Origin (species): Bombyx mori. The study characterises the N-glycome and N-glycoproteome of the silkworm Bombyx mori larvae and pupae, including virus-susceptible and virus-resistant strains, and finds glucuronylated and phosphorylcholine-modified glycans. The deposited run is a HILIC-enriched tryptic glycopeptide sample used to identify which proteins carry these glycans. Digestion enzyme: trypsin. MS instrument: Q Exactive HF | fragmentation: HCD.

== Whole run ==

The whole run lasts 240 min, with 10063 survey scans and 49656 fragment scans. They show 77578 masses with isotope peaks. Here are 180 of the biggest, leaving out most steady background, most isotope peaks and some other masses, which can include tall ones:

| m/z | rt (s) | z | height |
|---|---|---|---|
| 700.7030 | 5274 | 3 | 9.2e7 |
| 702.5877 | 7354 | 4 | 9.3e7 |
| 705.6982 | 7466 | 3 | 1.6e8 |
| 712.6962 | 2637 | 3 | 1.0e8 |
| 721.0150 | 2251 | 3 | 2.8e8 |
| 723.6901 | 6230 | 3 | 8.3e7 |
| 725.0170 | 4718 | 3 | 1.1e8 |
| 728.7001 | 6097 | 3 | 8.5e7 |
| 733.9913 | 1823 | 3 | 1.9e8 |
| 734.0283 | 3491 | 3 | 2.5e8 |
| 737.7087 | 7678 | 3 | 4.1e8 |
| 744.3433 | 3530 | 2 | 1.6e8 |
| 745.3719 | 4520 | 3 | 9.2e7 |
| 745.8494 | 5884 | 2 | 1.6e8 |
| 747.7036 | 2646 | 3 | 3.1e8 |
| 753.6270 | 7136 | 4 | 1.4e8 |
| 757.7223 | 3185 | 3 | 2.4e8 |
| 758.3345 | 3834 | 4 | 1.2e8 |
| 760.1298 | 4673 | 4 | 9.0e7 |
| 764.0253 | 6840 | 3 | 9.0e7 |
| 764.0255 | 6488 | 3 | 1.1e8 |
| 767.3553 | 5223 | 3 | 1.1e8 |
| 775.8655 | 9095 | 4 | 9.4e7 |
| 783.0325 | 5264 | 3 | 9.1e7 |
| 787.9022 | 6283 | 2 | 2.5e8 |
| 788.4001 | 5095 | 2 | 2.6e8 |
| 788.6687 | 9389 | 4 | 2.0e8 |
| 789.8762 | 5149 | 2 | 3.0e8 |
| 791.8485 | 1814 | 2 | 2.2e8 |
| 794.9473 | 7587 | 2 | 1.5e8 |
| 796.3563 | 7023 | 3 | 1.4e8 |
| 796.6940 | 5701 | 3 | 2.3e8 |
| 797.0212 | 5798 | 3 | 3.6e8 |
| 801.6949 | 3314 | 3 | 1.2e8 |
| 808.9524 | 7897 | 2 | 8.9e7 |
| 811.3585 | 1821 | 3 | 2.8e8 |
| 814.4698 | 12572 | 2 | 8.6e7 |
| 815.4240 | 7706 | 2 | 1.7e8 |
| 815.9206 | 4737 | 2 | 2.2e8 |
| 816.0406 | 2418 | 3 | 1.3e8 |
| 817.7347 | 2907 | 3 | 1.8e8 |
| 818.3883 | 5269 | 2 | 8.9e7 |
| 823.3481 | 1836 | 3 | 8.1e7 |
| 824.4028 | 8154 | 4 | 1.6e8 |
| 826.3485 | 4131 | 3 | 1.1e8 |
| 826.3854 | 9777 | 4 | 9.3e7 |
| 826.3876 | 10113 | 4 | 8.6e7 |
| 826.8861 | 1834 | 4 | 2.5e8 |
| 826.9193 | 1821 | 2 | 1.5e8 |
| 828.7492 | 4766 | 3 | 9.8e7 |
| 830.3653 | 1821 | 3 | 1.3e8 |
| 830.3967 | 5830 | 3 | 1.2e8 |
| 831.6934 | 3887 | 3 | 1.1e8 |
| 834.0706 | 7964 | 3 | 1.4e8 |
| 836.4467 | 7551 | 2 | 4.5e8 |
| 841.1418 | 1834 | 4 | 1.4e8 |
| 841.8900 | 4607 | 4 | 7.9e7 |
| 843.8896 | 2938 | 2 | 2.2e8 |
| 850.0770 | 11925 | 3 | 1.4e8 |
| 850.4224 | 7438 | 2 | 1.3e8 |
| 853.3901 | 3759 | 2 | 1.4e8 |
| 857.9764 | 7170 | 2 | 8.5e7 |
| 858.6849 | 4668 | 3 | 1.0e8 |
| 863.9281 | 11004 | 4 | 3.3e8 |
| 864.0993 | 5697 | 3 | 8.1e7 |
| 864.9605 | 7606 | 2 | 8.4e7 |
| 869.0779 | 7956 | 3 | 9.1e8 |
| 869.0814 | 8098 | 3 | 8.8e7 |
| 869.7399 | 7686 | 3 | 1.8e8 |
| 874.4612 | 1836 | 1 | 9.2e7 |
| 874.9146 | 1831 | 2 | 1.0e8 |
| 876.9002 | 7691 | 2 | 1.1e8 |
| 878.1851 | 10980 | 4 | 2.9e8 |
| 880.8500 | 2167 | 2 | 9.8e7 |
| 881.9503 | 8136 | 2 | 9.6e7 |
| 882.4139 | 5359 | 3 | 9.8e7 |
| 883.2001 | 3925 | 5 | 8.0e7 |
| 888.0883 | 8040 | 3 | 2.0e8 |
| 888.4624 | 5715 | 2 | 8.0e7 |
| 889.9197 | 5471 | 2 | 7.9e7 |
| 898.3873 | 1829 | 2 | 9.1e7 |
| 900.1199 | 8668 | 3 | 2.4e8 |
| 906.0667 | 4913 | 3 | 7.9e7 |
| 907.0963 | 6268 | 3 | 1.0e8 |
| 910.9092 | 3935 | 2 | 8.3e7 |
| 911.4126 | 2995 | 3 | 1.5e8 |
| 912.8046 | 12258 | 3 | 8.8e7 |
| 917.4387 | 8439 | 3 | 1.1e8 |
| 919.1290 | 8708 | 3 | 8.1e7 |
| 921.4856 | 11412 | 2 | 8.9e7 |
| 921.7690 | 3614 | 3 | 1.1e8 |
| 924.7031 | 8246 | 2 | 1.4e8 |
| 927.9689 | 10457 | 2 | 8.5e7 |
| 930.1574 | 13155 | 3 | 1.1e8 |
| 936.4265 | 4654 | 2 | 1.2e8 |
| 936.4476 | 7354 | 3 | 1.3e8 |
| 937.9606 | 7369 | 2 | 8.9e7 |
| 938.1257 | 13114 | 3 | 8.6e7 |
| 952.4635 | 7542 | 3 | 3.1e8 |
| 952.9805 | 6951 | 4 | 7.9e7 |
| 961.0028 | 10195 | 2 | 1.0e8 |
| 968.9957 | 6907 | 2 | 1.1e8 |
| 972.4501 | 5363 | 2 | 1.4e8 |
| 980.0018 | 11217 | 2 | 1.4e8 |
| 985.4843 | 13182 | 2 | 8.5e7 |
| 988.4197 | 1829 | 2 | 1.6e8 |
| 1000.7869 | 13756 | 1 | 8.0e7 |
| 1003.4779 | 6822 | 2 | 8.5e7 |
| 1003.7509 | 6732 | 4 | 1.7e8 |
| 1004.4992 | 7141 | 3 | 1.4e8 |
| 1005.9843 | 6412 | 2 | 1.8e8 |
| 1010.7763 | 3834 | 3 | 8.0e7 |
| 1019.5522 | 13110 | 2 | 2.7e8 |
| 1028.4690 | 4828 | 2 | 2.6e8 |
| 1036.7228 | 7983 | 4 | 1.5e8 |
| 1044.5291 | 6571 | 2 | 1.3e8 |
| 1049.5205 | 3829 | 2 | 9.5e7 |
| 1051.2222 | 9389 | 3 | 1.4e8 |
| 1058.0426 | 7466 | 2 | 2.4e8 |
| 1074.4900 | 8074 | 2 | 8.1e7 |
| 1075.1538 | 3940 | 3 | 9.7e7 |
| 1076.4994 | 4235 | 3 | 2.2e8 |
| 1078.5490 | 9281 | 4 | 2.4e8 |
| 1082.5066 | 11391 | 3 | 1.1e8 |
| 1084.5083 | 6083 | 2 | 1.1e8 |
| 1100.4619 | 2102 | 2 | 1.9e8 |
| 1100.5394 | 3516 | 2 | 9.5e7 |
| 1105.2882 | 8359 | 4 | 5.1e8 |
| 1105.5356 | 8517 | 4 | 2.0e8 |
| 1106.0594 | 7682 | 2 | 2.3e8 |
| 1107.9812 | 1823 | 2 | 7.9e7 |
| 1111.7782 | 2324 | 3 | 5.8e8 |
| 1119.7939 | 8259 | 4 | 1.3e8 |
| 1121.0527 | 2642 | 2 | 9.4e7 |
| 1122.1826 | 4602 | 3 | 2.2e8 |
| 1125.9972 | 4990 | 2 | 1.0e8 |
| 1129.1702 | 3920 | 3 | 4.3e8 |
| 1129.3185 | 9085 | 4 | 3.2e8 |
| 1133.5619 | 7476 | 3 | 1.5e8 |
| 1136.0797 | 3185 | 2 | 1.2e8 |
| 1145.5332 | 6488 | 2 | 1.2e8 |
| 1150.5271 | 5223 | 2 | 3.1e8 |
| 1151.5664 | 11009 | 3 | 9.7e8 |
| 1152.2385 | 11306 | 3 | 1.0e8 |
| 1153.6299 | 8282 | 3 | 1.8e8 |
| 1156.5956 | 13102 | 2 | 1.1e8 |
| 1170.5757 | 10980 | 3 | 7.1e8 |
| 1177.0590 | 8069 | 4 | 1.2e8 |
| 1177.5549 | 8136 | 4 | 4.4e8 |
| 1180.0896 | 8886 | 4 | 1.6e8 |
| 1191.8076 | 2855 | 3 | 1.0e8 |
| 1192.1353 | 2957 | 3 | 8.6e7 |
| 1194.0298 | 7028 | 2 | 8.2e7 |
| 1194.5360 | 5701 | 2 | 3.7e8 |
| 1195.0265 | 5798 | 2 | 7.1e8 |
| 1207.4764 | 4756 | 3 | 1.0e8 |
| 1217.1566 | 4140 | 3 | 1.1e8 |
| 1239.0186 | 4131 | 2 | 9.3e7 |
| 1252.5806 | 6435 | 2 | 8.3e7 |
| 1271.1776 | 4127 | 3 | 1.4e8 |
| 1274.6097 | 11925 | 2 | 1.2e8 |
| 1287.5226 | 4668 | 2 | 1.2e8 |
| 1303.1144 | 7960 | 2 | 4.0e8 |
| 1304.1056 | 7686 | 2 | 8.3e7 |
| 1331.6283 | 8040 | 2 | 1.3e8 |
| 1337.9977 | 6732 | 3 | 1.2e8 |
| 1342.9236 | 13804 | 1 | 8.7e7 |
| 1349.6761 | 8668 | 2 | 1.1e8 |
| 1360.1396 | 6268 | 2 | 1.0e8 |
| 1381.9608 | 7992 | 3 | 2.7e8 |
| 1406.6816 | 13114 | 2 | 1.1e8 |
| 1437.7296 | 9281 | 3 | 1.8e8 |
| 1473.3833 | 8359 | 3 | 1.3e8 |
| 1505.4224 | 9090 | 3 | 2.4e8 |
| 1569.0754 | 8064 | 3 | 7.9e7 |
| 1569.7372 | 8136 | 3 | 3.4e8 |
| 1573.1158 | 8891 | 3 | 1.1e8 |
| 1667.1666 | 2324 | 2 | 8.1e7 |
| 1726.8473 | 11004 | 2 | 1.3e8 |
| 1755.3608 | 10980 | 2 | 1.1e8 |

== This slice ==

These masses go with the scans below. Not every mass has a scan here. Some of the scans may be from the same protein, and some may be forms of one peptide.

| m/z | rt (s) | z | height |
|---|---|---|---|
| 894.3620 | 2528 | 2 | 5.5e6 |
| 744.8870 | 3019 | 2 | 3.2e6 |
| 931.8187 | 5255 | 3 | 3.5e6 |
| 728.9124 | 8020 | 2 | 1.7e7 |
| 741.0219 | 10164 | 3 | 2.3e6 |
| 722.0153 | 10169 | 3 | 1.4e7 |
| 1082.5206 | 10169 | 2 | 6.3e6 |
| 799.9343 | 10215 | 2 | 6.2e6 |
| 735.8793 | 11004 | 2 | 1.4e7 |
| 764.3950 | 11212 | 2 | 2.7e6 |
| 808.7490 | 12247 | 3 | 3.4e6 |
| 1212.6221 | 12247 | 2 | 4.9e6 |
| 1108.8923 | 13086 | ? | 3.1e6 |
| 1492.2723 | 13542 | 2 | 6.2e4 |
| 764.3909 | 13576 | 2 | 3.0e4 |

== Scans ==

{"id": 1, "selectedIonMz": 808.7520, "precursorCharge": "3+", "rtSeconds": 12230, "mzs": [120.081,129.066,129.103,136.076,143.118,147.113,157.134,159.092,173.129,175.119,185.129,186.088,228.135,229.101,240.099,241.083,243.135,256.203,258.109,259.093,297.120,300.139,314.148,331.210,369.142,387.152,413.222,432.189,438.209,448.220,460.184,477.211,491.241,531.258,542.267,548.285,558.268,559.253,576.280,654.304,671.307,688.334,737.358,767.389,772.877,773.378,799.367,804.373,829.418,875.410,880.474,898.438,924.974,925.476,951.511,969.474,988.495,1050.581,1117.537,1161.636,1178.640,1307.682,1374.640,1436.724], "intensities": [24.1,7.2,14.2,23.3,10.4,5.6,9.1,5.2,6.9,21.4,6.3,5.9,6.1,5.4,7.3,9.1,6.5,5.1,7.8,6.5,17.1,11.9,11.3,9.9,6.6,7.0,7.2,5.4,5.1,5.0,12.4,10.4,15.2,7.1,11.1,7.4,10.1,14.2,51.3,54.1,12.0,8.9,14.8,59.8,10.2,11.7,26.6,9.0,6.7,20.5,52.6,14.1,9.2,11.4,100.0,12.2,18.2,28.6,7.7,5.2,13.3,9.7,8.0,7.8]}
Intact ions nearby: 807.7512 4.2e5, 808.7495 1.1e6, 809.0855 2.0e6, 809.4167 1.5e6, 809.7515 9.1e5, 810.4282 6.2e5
Peptide call: QGQYVPMAIEEQVAIIYC[Carbamidomethyl]GVR (99%)
Source protein: ATP synthase subunit alpha (692926, Q2F5T3)
Matched peaks: 175.119 is y(1) | 331.210 is y(3) | 491.241 is y(4) | 654.304 is y(5) | 767.389 is y(6) | 880.474 is y(7) | 951.511 is y(8) | 1050.581 is y(9) | 1178.640 is y(10) | 1307.682 is y(11) | 1436.724 is y(12) | 924.974 is y(16)++ | 186.088 is b(2) | 314.148 is b(3) | 477.211 is b(4) | 576.280 is b(5) | 804.373 is b(7) | 875.410 is b(8) | 988.495 is b(9) | 1117.537 is b(10) | 1374.640 is b(12) | 297.120 is b(3)-NH3 | 460.184 is b(4)-NH3 | 558.268 is b(5)-H2O | 559.253 is b(5)-NH3 | 548.285 is a(5) | 157.134 is int AI-CO | 185.129 is int AI | 228.135 is int QV | 229.101 is int PM | 240.099 is int EQ-H2O | 241.083 is int EE-H2O | 243.135 is int IE | 258.109 is int EQ | 259.093 is int EE | 300.139 is int PMA | 369.142 is int EEQ-H2O | 387.152 is int EEQ | 413.222 is int PMAI | 448.220 is int GQYV | 542.267 is int PMAIE | 671.307 is int PMAIEE | 136.076 is imm(Y) | 925.476 is y(16)++ M+1

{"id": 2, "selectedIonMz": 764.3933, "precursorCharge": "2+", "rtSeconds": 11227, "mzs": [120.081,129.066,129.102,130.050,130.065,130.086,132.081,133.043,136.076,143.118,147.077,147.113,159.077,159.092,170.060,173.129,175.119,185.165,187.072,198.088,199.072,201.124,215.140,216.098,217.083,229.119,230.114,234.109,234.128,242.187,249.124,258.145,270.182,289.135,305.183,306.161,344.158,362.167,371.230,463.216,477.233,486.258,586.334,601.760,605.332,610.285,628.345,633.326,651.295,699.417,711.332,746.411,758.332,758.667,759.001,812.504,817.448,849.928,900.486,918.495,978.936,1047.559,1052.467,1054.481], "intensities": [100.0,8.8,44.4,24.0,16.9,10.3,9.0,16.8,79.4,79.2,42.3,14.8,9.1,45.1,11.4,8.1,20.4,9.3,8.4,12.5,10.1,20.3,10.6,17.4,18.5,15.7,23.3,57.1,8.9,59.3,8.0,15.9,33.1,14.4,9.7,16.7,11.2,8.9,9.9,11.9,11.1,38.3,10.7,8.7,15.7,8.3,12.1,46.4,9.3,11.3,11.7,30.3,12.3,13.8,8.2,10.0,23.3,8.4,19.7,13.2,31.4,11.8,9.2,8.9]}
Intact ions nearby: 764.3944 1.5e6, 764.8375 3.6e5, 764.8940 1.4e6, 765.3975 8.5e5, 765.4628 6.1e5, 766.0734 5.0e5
Peptide call: [Carbamidomethyl]-IVTDFLATFTQSQ (70%)
Source protein: ATP synthase subunit alpha (692926, Q2F5T3), if the peptide is right
Matched peaks: 147.077 is y(1) | 234.109 is y(2) | 362.167 is y(3) | 463.216 is y(4) | 610.285 is y(5) | 711.332 is y(6) | 270.182 is b(2) | 371.230 is b(3) | 486.258 is b(4) | 633.326 is b(5) | 746.411 is b(6) | 817.448 is b(7) | 918.495 is b(8) | 129.066 is y(1)-H2O | 130.050 is y(1)-NH3 | 216.098 is y(2)-H2O | 217.083 is y(2)-NH3 | 344.158 is y(3)-H2O | 900.486 is b(8)-H2O | 1047.559 is b(9)-H2O | 143.118 is a(1) | 242.187 is a(2) | 605.332 is a(5) | 173.129 is int VT-CO | 201.124 is int VT | 230.114 is int TQ | 249.124 is int TF | 477.233 is int TDFL | 120.081 is imm(F)

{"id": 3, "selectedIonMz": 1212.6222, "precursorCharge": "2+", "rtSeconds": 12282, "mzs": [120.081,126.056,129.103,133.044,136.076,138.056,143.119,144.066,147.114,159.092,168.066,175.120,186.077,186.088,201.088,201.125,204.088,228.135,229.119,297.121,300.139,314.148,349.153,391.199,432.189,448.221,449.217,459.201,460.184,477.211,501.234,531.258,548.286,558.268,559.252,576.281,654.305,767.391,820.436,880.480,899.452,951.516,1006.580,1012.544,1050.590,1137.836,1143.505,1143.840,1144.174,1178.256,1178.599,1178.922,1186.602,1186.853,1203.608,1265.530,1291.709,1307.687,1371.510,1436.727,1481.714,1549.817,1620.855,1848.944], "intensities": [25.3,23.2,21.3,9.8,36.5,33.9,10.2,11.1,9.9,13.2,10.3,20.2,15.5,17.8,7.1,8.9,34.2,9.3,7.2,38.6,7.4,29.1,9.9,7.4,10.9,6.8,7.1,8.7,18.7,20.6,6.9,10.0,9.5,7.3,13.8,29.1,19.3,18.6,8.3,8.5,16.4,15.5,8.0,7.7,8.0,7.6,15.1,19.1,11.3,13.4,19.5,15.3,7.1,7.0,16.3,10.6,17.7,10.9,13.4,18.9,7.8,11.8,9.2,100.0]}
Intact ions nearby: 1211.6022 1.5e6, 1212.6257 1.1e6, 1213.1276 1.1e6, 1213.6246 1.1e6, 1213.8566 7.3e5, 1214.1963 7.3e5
The same neutral mass as scan 1, at another charge. The peaks in common include that scan's y(1), y(5), y(6), y(7), y(8), y(9), y(11) and y(12).
Peptide call: QGQYVPMAIEEQVAIIYC[Carbamidomethyl]GVR (99%)
Source protein: ATP synthase subunit alpha (692926, Q2F5T3)
Matched peaks: 175.120 is y(1) | 654.305 is y(5) | 767.391 is y(6) | 880.480 is y(7) | 951.516 is y(8) | 1050.590 is y(9) | 1307.687 is y(11) | 1436.727 is y(12) | 1549.817 is y(13) | 1620.855 is y(14) | 1848.944 is y(16) | 186.088 is b(2) | 314.148 is b(3) | 477.211 is b(4) | 576.281 is b(5) | 297.121 is b(3)-NH3 | 459.201 is b(4)-H2O | 460.184 is b(4)-NH3 | 558.268 is b(5)-H2O | 559.252 is b(5)-NH3 | 449.217 is a(4) | 548.286 is a(5) | 1203.608 is precursor-H2O++ | 228.135 is int QV | 300.139 is int PMA | 349.153 is int GQY | 391.199 is int QYV | 448.221 is int GQYV | 133.044 is imm(C(cam)) | 136.076 is imm(Y)

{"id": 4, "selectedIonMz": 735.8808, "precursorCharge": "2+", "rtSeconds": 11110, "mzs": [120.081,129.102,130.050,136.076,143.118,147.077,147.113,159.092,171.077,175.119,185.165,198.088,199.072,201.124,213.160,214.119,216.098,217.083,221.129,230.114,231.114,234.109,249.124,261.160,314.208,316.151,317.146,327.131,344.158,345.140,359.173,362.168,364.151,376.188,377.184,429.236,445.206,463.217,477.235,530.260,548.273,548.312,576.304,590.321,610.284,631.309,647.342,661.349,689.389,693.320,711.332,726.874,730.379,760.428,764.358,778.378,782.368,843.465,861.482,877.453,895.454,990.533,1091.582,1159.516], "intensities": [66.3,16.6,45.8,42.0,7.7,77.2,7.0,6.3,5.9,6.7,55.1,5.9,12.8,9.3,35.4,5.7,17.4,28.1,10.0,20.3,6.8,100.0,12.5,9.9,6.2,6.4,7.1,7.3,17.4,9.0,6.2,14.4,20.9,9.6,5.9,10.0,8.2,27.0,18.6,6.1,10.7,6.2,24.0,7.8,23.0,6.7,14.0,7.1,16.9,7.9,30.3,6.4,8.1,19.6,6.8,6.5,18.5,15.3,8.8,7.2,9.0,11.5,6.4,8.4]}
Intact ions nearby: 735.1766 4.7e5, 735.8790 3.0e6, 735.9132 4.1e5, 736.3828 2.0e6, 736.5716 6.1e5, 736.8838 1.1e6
Peptide call: IVTDFLATFTQSQ (99%)
Source protein: ATP synthase subunit alpha (692926, Q2F5T3)
Matched peaks: 147.077 is y(1) | 234.109 is y(2) | 362.168 is y(3) | 463.217 is y(4) | 610.284 is y(5) | 711.332 is y(6) | 782.368 is y(7) | 895.454 is y(8) | 213.160 is b(2) | 314.208 is b(3) | 429.236 is b(4) | 576.304 is b(5) | 689.389 is b(6) | 760.428 is b(7) | 861.482 is b(8) | 130.050 is y(1)-NH3 | 216.098 is y(2)-H2O | 217.083 is y(2)-NH3 | 344.158 is y(3)-H2O | 345.140 is y(3)-NH3 | 445.206 is y(4)-H2O | 693.320 is y(6)-H2O | 764.358 is y(7)-H2O | 877.453 is y(8)-H2O | 843.465 is b(8)-H2O | 990.533 is b(9)-H2O | 1091.582 is b(10)-H2O | 185.165 is a(2) | 548.312 is a(5) | 726.874 is precursor-H2O++ | 201.124 is int VT | 221.129 is int TF-CO | 230.114 is int TQ | 231.114 is int TF-H2O | 249.124 is int TF | 261.160 is int FL | 316.151 is int VTD | 317.146 is int TQS | 359.173 is int FTQ-H2O | 364.151 is int TDF | 376.188 is int DFL | 377.184 is int FTQ | 477.235 is int TDFL | 120.081 is imm(F)

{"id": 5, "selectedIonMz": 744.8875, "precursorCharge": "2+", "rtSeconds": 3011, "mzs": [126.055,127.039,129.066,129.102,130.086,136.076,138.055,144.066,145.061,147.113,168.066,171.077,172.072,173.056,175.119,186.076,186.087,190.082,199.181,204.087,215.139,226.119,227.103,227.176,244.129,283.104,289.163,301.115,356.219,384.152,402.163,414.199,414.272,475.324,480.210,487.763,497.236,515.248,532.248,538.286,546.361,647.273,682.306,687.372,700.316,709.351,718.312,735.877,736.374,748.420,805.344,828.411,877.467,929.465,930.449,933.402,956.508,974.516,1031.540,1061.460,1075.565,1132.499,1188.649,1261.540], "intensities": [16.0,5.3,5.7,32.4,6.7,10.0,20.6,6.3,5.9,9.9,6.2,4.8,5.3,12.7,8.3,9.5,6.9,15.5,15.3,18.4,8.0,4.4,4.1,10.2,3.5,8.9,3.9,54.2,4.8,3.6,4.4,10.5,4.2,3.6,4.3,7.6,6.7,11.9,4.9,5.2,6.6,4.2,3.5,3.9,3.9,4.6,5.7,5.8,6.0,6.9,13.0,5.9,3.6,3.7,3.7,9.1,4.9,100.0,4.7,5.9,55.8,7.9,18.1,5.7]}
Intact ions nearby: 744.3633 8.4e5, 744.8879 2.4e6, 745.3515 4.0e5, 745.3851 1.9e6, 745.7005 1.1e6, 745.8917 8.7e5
Peptide call: DGQITPESDASLKK (99%)
Source protein: ATP synthase subunit alpha (692926, Q2F5T3)
Matched peaks: 147.113 is y(1) | 475.324 is y(4) | 546.361 is y(5) | 748.420 is y(7) | 877.467 is y(8) | 974.516 is y(9) | 487.763 is y(9)++ | 1075.565 is y(10) | 538.286 is y(10)++ | 1188.649 is y(11) | 687.372 is y(13)++ | 173.056 is b(2) | 301.115 is b(3) | 414.199 is b(4) | 515.248 is b(5) | 129.102 is y(1)-H2O | 130.086 is y(1)-NH3 | 956.508 is y(9)-H2O | 283.104 is b(3)-H2O | 497.236 is b(5)-H2O | 145.061 is a(2) | 735.877 is precursor-H2O++ | 736.374 is precursor-NH3++ | 186.087 is int GQ | 215.139 is int IT | 227.103 is int PE

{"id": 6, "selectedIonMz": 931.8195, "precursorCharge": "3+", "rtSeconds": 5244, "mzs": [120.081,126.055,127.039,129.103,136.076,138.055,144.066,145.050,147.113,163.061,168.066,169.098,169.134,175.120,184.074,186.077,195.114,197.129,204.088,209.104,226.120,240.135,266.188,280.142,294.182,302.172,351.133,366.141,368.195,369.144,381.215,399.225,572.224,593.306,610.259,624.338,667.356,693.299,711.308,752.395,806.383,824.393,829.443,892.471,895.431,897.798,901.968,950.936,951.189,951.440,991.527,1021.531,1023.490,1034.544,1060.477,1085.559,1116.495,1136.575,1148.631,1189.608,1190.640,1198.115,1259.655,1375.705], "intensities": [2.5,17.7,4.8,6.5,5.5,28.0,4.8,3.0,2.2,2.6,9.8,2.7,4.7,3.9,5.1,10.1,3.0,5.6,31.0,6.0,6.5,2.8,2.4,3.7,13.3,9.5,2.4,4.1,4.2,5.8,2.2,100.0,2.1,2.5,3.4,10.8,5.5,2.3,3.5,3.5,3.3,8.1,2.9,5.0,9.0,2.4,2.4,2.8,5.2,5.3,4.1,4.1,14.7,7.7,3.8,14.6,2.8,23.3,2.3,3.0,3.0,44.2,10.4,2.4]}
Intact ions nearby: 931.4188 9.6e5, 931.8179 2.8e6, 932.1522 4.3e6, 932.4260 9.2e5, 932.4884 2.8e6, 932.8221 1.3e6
Peptide call: AHASQDTLAQLPAAQGNKPAAQPQPPVS (99%)
Source protein: Uncharacterized protein (A0A8R2DPF9)
Matched peaks: 302.172 is y(3) | 399.225 is y(4) | 624.338 is y(6) | 752.395 is y(7) | 991.527 is y(10) | 829.443 is y(17)++ | 209.104 is b(2) | 280.142 is b(3) | 610.259 is b(6) | 711.308 is b(7) | 824.393 is b(8) | 895.431 is b(9) | 1023.490 is b(10) | 1136.575 is b(11) | 1375.705 is b(14) | 901.968 is b(18)++ | 1021.531 is b(21)++ | 1085.559 is b(22)++ | 1198.115 is b(24)++ | 381.215 is y(4)-H2O | 693.299 is b(7)-H2O | 806.383 is b(8)-H2O | 1189.608 is b(24)-NH3++ | 169.098 is int PA | 169.134 is int PV-CO | 195.114 is int PP | 197.129 is int PV | 226.120 is int QP | 240.135 is int PAA | 294.182 is int PPV | 368.195 is int PAAQ | 593.306 is int PAAQPQ

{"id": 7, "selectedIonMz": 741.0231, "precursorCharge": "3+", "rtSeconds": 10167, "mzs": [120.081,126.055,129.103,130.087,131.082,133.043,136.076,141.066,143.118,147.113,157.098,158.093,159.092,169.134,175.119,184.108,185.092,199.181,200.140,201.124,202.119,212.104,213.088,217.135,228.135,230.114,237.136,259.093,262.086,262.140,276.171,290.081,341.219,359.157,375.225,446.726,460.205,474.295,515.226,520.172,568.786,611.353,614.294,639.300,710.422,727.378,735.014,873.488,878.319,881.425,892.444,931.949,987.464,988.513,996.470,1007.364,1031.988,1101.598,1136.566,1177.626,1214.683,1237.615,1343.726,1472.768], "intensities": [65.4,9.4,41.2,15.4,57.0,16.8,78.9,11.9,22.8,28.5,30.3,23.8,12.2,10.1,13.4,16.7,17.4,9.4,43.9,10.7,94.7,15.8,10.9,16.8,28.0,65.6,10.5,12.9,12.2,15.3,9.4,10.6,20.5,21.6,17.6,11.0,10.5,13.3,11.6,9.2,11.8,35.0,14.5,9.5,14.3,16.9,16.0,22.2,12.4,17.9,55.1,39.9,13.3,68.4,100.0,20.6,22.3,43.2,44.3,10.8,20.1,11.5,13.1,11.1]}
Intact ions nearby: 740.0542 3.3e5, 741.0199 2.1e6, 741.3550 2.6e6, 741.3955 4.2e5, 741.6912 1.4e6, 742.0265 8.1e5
Peptide call: [Carbamidomethyl]-TAETC[Carbamidomethyl]EEELIDYVHVLDK (85%)
Source protein: Cytochrome b-c1 complex subunit 6 (101736448, A0A8R2APK8)
Matched peaks: 147.113 is y(1) | 262.140 is y(2) | 375.225 is y(3) | 474.295 is y(4) | 611.353 is y(5) | 710.422 is y(6) | 873.488 is y(7) | 988.513 is y(8) | 1101.598 is y(9) | 1214.683 is y(10) | 1343.726 is y(11) | 1472.768 is y(12) | 881.425 is y(14)++ | 931.949 is y(15)++ | 996.470 is y(16)++ | 1031.988 is y(17)++ | 230.114 is b(2) | 359.157 is b(3) | 460.205 is b(4) | 878.319 is b(7) | 1007.364 is b(8) | 129.103 is y(1)-H2O | 130.087 is y(1)-NH3 | 987.464 is y(16)-H2O++ | 212.104 is b(2)-H2O | 131.082 is a(1) | 202.119 is a(2) | 735.014 is precursor-H2O+++ | 237.136 is int VH | 259.093 is int EE | 262.086 is int TC[Carbamidomethyl] | 290.081 is int C[Carbamidomethyl]E | 515.226 is int DYVH | 520.172 is int ETC[Carbamidomethyl]E | 133.043 is imm(C(cam)) | 136.076 is imm(Y)

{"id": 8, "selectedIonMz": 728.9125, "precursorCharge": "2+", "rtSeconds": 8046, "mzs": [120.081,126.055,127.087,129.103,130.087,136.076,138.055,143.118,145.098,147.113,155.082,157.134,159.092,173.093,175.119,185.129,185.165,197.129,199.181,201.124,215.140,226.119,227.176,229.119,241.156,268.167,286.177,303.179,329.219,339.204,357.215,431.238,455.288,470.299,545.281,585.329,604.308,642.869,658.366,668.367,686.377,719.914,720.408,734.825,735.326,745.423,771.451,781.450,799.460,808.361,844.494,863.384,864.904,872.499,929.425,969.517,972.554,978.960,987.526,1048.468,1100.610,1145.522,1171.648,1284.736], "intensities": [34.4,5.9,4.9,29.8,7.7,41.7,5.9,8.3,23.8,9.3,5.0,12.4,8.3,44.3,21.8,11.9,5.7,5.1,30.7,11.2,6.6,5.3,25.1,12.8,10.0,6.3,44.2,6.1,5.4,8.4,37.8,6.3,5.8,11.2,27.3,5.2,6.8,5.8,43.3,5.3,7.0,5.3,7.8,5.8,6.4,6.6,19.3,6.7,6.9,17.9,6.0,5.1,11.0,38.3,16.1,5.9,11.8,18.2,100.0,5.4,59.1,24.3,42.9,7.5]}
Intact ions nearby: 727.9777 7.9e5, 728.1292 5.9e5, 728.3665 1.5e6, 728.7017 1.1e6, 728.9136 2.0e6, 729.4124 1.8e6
Peptide call: TALAIDTIINQQR (99%)
Source protein: ATP synthase subunit alpha (692926, Q2F5T3)
Matched peaks: 175.119 is y(1) | 303.179 is y(2) | 431.238 is y(3) | 545.281 is y(4) | 658.366 is y(5) | 771.451 is y(6) | 872.499 is y(7) | 987.526 is y(8) | 1100.610 is y(9) | 1171.648 is y(10) | 1284.736 is y(11) | 642.869 is y(11)++ | 173.093 is b(2) | 286.177 is b(3) | 357.215 is b(4) | 470.299 is b(5) | 585.329 is b(6) | 686.377 is b(7) | 799.460 is b(8) | 969.517 is y(8)-H2O | 155.082 is b(2)-H2O | 268.167 is b(3)-H2O | 339.204 is b(4)-H2O | 668.367 is b(7)-H2O | 781.450 is b(8)-H2O | 145.098 is a(2) | 329.219 is a(4) | 719.914 is precursor-H2O++ | 157.134 is int AL-CO | 185.129 is int AL | 197.129 is int TI-H2O | 199.181 is int II-CO | 201.124 is int ID-CO | 215.140 is int TI | 227.176 is int II | 229.119 is int ID

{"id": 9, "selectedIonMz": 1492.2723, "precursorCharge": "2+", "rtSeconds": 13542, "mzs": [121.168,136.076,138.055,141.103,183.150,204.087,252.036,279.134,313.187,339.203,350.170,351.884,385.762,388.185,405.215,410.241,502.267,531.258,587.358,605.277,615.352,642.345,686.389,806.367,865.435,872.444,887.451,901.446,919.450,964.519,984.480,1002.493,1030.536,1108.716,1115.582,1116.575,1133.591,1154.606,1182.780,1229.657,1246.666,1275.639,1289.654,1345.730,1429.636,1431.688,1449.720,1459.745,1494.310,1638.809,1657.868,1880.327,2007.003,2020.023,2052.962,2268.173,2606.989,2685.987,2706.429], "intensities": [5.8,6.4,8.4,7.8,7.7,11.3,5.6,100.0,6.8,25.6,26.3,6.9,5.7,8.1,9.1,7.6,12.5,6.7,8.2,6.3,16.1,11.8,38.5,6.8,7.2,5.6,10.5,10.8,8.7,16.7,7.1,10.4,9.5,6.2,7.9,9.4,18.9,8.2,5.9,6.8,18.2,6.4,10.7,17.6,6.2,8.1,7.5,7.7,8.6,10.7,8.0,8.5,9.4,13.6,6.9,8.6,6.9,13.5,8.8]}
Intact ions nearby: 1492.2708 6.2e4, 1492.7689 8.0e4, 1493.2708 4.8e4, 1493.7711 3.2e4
Peptide call: LTDAGAINYTIIVSATASDAAPLQYLAPY (90%)
Source protein: ATP synthase subunit alpha (692926, Q2F5T3)
Matched peaks: 279.134 is y(2) | 350.170 is y(3) | 964.519 is y(8) | 1638.809 is y(16) | 642.345 is b(7) | 919.450 is b(9) | 1133.591 is b(11) | 1246.666 is b(12) | 1345.730 is b(13) | 2020.023 is b(21) | 901.446 is b(9)-H2O | 1002.493 is b(10)-H2O | 1115.582 is b(11)-H2O | 1229.657 is b(12)-NH3 | 1657.868 is b(17)-H2O | 313.187 is int AGAI | 339.203 is int PLQ | 405.215 is int LQY | 410.241 is int APLQ | 502.267 is int PLQY | 615.352 is int PLQYL | 686.389 is int PLQYLA | 136.076 is imm(Y)

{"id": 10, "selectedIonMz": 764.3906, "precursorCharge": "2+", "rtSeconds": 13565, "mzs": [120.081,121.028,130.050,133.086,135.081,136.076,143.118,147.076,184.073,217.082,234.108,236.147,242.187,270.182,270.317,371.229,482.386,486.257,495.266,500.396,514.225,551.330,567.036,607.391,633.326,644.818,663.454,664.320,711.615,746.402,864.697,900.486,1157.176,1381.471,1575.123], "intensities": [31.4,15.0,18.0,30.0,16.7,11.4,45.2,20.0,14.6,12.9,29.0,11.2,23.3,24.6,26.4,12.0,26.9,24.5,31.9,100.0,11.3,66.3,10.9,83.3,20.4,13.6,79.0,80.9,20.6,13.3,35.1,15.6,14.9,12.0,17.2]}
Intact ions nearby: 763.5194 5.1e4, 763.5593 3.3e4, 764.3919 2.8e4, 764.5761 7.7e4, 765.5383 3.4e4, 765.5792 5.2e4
Compared with scan 4, this peptide measures about 57.02 Da heavier. Shared peaks include scan 4's y(1) and y(2). Shifted by that mass: scan 4's b(2) to 270.182, b(3) to 371.229, b(4) to 486.257, b(5) to 633.326, b(6) to 746.402.
Peptide call: [Carbamidomethyl]-IVTDFLATFTQSQ (70%)
Source protein: ATP synthase subunit alpha (692926, Q2F5T3), if the peptide is right
Matched peaks: 147.076 is y(1) | 234.108 is y(2) | 270.182 is b(2) | 371.229 is b(3) | 486.257 is b(4) | 633.326 is b(5) | 746.402 is b(6) | 130.050 is y(1)-NH3 | 217.082 is y(2)-NH3 | 900.486 is b(8)-H2O | 143.118 is a(1) | 242.187 is a(2) | 120.081 is imm(F)

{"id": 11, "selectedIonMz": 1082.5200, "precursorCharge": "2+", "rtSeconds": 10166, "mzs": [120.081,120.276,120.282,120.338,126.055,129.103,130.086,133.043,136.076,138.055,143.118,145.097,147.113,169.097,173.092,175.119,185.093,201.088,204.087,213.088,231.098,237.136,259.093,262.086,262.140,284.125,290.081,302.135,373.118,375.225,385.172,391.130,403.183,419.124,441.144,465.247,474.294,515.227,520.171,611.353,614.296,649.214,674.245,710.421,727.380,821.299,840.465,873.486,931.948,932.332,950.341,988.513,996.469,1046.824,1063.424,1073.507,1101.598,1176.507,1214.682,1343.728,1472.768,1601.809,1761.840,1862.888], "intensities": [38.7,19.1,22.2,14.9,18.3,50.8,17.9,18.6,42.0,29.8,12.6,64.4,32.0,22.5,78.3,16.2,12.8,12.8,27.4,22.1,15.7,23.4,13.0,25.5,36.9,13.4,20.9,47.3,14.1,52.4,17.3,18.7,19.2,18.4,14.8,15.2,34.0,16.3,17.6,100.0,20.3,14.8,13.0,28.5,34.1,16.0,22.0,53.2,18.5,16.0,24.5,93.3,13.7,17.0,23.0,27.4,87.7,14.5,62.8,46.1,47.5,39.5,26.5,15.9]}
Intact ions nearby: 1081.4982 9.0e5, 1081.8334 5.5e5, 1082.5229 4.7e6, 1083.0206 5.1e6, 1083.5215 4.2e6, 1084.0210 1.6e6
Compared with scan 7, the neutral mass is about 57.02 Da lighter. Shared peaks include scan 7's y(7), y(8), y(9), y(10), y(11), y(12), y(15)++ and y(16)++. Moved by the same mass: scan 7's b(2) to 173.092, b(3) to 302.135, b(4) to 403.183, b(7) to 821.299, b(8) to 950.341.
Peptide call: TAETC[Carbamidomethyl]EEELIDYVHVLDK (99%)
Source protein: Cytochrome b-c1 complex subunit 6 (101736448, A0A8R2APK8)
Matched peaks: 147.113 is y(1) | 262.140 is y(2) | 375.225 is y(3) | 474.294 is y(4) | 611.353 is y(5) | 710.421 is y(6) | 873.486 is y(7) | 988.513 is y(8) | 1101.598 is y(9) | 1214.682 is y(10) | 1343.728 is y(11) | 1472.768 is y(12) | 1601.809 is y(13) | 1761.840 is y(14) | 1862.888 is y(15) | 931.948 is y(15)++ | 996.469 is y(16)++ | 173.092 is b(2) | 302.135 is b(3) | 403.183 is b(4) | 821.299 is b(7) | 950.341 is b(8) | 1063.424 is b(9) | 1176.507 is b(10) | 129.103 is y(1)-H2O | 130.086 is y(1)-NH3 | 284.125 is b(3)-H2O | 385.172 is b(4)-H2O | 674.245 is b(6)-H2O | 932.332 is b(8)-H2O | 145.097 is a(2) | 1073.507 is precursor-H2O++ | 201.088 is int AE | 213.088 is int ET-H2O | 231.098 is int ET | 237.136 is int VH | 259.093 is int EE | 262.086 is int TC[Carbamidomethyl] | 290.081 is int C[Carbamidomethyl]E | 373.118 is int ETC[Carbamidomethyl]-H2O | 391.130 is int ETC[Carbamidomethyl] | 419.124 is int C[Carbamidomethyl]EE | 465.247 is int HVLD | 515.227 is int DYVH | 520.171 is int ETC[Carbamidomethyl]E | 133.043 is imm(C(cam)) | 136.076 is imm(Y)

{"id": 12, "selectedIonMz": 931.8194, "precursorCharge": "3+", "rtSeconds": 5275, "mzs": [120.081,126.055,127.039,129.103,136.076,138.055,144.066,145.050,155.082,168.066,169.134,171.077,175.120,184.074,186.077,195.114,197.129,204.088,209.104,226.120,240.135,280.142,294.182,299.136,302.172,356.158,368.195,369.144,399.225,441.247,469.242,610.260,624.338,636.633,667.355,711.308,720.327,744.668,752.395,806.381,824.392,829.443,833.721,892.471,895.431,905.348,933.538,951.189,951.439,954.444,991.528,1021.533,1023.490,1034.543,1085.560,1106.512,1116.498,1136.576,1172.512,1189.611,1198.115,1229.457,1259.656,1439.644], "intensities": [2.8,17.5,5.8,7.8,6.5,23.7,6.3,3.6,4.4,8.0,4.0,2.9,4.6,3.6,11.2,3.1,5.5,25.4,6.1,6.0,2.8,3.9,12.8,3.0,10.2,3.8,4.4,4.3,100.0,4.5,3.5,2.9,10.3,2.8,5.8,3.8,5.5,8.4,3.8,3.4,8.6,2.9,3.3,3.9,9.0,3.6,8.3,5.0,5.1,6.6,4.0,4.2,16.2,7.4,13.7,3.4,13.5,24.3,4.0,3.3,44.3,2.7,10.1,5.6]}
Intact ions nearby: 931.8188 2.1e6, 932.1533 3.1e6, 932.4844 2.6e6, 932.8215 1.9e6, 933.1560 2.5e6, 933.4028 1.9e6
The same precursor as scan 6. Shared peaks include scan 6's b(22)++, b(24)++, y(3), y(4), y(6), y(7), y(10) and y(17)++.
Peptide call: AHASQDTLAQLPAAQGNKPAAQPQPPVS (90%)
Source protein: Uncharacterized protein (A0A8R2DPF9)
Matched peaks: 302.172 is y(3) | 399.225 is y(4) | 624.338 is y(6) | 752.395 is y(7) | 991.528 is y(10) | 829.443 is y(17)++ | 209.104 is b(2) | 280.142 is b(3) | 610.260 is b(6) | 711.308 is b(7) | 356.158 is b(7)++ | 824.392 is b(8) | 895.431 is b(9) | 1023.490 is b(10) | 1136.576 is b(11) | 1021.533 is b(21)++ | 1085.560 is b(22)++ | 1198.115 is b(24)++ | 806.381 is b(8)-H2O | 1189.611 is b(24)-NH3++ | 169.134 is int PV-CO | 195.114 is int PP | 197.129 is int PV | 226.120 is int QP | 240.135 is int PAA | 294.182 is int PPV | 368.195 is int PAAQ

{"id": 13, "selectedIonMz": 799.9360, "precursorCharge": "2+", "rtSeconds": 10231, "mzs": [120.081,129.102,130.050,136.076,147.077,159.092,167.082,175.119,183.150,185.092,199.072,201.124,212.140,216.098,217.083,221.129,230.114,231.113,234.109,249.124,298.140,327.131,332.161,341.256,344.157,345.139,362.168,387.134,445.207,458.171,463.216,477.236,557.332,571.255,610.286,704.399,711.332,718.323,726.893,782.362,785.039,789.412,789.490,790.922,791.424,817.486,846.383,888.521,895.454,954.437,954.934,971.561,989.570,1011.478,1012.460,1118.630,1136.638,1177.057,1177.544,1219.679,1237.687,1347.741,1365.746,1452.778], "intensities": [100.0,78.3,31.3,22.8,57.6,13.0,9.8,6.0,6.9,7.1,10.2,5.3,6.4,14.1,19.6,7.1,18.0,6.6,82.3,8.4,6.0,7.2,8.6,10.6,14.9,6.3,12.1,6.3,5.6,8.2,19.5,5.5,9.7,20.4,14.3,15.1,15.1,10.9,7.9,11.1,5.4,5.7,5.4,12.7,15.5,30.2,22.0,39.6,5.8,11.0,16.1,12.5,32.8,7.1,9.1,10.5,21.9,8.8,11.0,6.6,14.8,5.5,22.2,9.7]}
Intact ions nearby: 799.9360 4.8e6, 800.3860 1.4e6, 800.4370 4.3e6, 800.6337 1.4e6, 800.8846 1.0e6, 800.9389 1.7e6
Compared with scan 4, this peptide measures about 128.11 Da heavier. The peaks in common include scan 4's y(1), y(2), y(3), y(4), y(5), y(6) and y(8). Moved by the same mass: scan 4's b(5) to 704.399 (b(6) here), b(6) to 817.486 (b(7) here), b(7) to 888.521 (b(8) here).
Peptide call: KIVTDFLATFTQSQ (99%)
Source protein: ATP synthase subunit alpha (692926, Q2F5T3)
Matched peaks: 147.077 is y(1) | 234.109 is y(2) | 362.168 is y(3) | 463.216 is y(4) | 610.286 is y(5) | 711.332 is y(6) | 895.454 is y(8) | 341.256 is b(3) | 557.332 is b(5) | 704.399 is b(6) | 817.486 is b(7) | 888.521 is b(8) | 989.570 is b(9) | 1136.638 is b(10) | 1237.687 is b(11) | 1365.746 is b(12) | 1452.778 is b(13) | 726.893 is b(13)++ | 130.050 is y(1)-NH3 | 216.098 is y(2)-H2O | 217.083 is y(2)-NH3 | 344.157 is y(3)-H2O | 345.139 is y(3)-NH3 | 445.207 is y(4)-H2O | 971.561 is b(9)-H2O | 1118.630 is b(10)-H2O | 1219.679 is b(11)-H2O | 1347.741 is b(12)-H2O | 789.490 is a(7) | 790.922 is precursor-H2O++ | 201.124 is int VT | 221.129 is int TF-CO | 230.114 is int TQ | 231.113 is int TF-H2O | 249.124 is int TF | 477.236 is int TDFL | 120.081 is imm(F) | 791.424 is precursor-H2O++ M+1

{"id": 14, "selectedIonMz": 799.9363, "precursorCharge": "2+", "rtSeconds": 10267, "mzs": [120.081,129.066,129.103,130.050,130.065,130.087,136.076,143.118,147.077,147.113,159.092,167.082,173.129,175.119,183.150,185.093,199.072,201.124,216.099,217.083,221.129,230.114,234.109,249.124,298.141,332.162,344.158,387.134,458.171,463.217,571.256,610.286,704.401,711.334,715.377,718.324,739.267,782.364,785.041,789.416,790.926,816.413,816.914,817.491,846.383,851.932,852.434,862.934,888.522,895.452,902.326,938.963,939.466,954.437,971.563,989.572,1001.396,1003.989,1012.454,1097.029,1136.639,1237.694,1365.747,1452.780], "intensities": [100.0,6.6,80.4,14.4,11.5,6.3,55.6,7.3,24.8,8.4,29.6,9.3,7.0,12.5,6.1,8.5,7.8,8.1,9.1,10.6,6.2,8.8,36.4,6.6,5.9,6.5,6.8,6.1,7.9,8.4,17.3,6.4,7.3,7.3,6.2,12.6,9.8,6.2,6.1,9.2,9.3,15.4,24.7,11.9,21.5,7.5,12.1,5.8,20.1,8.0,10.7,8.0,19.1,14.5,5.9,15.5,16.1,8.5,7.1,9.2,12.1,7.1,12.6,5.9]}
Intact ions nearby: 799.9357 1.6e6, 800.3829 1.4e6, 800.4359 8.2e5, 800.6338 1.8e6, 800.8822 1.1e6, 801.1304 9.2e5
Same precursor as scan 13. Shared peaks include scan 13's b(12), b(13), y(1), y(2), y(4), y(5), y(6) and y(8).
Peptide call: KIVTDFLATFTQSQ (99%)
Source protein: ATP synthase subunit alpha (692926, Q2F5T3)
Matched peaks: 147.077 is y(1) | 234.109 is y(2) | 463.217 is y(4) | 610.286 is y(5) | 711.334 is y(6) | 782.364 is y(7) | 895.452 is y(8) | 704.401 is b(6) | 817.491 is b(7) | 888.522 is b(8) | 989.572 is b(9) | 1136.639 is b(10) | 1237.694 is b(11) | 1365.747 is b(12) | 1452.780 is b(13) | 129.066 is y(1)-H2O | 130.050 is y(1)-NH3 | 216.099 is y(2)-H2O | 217.083 is y(2)-NH3 | 344.158 is y(3)-H2O | 971.563 is b(9)-H2O | 790.926 is precursor-H2O++ | 120.081 is imm(F)

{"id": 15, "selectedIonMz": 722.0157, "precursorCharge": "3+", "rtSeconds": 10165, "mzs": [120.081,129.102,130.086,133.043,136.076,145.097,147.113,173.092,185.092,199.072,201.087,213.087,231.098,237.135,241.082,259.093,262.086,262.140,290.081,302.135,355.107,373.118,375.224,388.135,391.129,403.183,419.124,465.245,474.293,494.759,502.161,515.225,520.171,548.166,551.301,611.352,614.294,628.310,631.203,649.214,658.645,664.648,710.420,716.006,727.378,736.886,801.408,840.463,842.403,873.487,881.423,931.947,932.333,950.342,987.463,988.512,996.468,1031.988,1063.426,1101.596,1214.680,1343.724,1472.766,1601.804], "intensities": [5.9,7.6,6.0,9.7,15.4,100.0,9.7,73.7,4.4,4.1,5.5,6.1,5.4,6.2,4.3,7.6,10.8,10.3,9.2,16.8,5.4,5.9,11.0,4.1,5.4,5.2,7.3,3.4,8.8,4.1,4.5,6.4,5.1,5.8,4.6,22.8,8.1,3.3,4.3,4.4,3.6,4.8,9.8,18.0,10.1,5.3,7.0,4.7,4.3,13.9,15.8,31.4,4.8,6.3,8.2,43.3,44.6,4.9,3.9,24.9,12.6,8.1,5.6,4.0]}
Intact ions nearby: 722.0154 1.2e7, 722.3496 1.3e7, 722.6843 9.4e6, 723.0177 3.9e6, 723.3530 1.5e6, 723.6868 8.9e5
The same neutral mass as scan 11, at another charge and at about the same time. Recurring here: scan 11's y(8), y(9), y(10), y(11), y(12), y(13), y(15)++ and y(16)++.
Peptide call: TAETC[Carbamidomethyl]EEELIDYVHVLDK (99%)
Source protein: Cytochrome b-c1 complex subunit 6 (101736448, A0A8R2APK8)
Matched peaks: 147.113 is y(1) | 262.140 is y(2) | 375.224 is y(3) | 474.293 is y(4) | 611.352 is y(5) | 710.420 is y(6) | 873.487 is y(7) | 988.512 is y(8) | 494.759 is y(8)++ | 1101.596 is y(9) | 551.301 is y(9)++ | 1214.680 is y(10) | 1343.724 is y(11) | 1472.766 is y(12) | 736.886 is y(12)++ | 1601.804 is y(13) | 801.408 is y(13)++ | 881.423 is y(14)++ | 931.947 is y(15)++ | 996.468 is y(16)++ | 664.648 is y(16)+++ | 1031.988 is y(17)++ | 173.092 is b(2) | 302.135 is b(3) | 403.183 is b(4) | 950.342 is b(8) | 1063.426 is b(9) | 129.102 is y(1)-H2O | 130.086 is y(1)-NH3 | 987.463 is y(16)-H2O++ | 932.333 is b(8)-H2O | 145.097 is a(2) | 716.006 is precursor-H2O+++ | 201.087 is int AE | 213.087 is int ET-H2O | 231.098 is int ET | 237.135 is int VH | 241.082 is int EE-H2O | 259.093 is int EE | 262.086 is int TC[Carbamidomethyl] | 290.081 is int C[Carbamidomethyl]E | 373.118 is int ETC[Carbamidomethyl]-H2O | 388.135 is int EEE | 391.129 is int ETC[Carbamidomethyl] | 419.124 is int C[Carbamidomethyl]EE | 465.245 is int HVLD | 515.225 is int DYVH | 520.171 is int ETC[Carbamidomethyl]E | 548.166 is int C[Carbamidomethyl]EEE | 133.043 is imm(C(cam)) | 136.076 is imm(Y)

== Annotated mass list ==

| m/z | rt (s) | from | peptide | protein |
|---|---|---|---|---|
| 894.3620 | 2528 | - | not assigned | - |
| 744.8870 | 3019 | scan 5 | DGQITPESDASLKK | ATP synthase subunit alpha (Q2F5T3) |
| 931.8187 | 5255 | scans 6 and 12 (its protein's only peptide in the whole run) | AHASQDTLAQLPAAQGNKPAAQPQPPVS | Uncharacterized protein (A0A8R2DPF9) (rests on one peptide) |
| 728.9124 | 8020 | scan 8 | TALAIDTIINQQR | ATP synthase subunit alpha (Q2F5T3) |
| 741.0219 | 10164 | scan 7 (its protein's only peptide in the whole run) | [Carbamidomethyl]-TAETC[Carbamidomethyl]EEELIDYVHVLDK | Cytochrome b-c1 complex subunit 6 (A0A8R2APK8) (rests on one peptide) |
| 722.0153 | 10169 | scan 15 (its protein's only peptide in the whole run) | TAETC[Carbamidomethyl]EEELIDYVHVLDK | Cytochrome b-c1 complex subunit 6 (A0A8R2APK8) (rests on one peptide) |
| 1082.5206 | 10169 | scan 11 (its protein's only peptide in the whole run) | TAETC[Carbamidomethyl]EEELIDYVHVLDK | Cytochrome b-c1 complex subunit 6 (A0A8R2APK8) (rests on one peptide) |
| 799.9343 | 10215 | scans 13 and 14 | KIVTDFLATFTQSQ | ATP synthase subunit alpha (Q2F5T3) |
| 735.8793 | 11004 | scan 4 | IVTDFLATFTQSQ | ATP synthase subunit alpha (Q2F5T3) |
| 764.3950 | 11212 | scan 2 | [Carbamidomethyl]-IVTDFLATFTQSQ (uncertain) | ATP synthase subunit alpha (Q2F5T3), if the peptide is right |
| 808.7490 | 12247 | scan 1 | QGQYVPMAIEEQVAIIYC[Carbamidomethyl]GVR | ATP synthase subunit alpha (Q2F5T3) |
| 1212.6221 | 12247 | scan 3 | QGQYVPMAIEEQVAIIYC[Carbamidomethyl]GVR | ATP synthase subunit alpha (Q2F5T3) |
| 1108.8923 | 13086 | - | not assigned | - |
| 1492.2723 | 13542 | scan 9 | LTDAGAINYTIIVSATASDAAPLQYLAPY | ATP synthase subunit alpha (Q2F5T3) |
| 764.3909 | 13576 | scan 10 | [Carbamidomethyl]-IVTDFLATFTQSQ (uncertain) | ATP synthase subunit alpha (Q2F5T3), if the peptide is right |

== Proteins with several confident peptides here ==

- Scans 1, 3, 4, 5, 8, 9, 13 and 14: 6 peptides of ATP synthase subunit alpha (692926, Q2F5T3). These scans cover residues 217-229, 261-289, 471-491 and 527-553 of its 553 residues. Scans 2 and 10 may belong here too.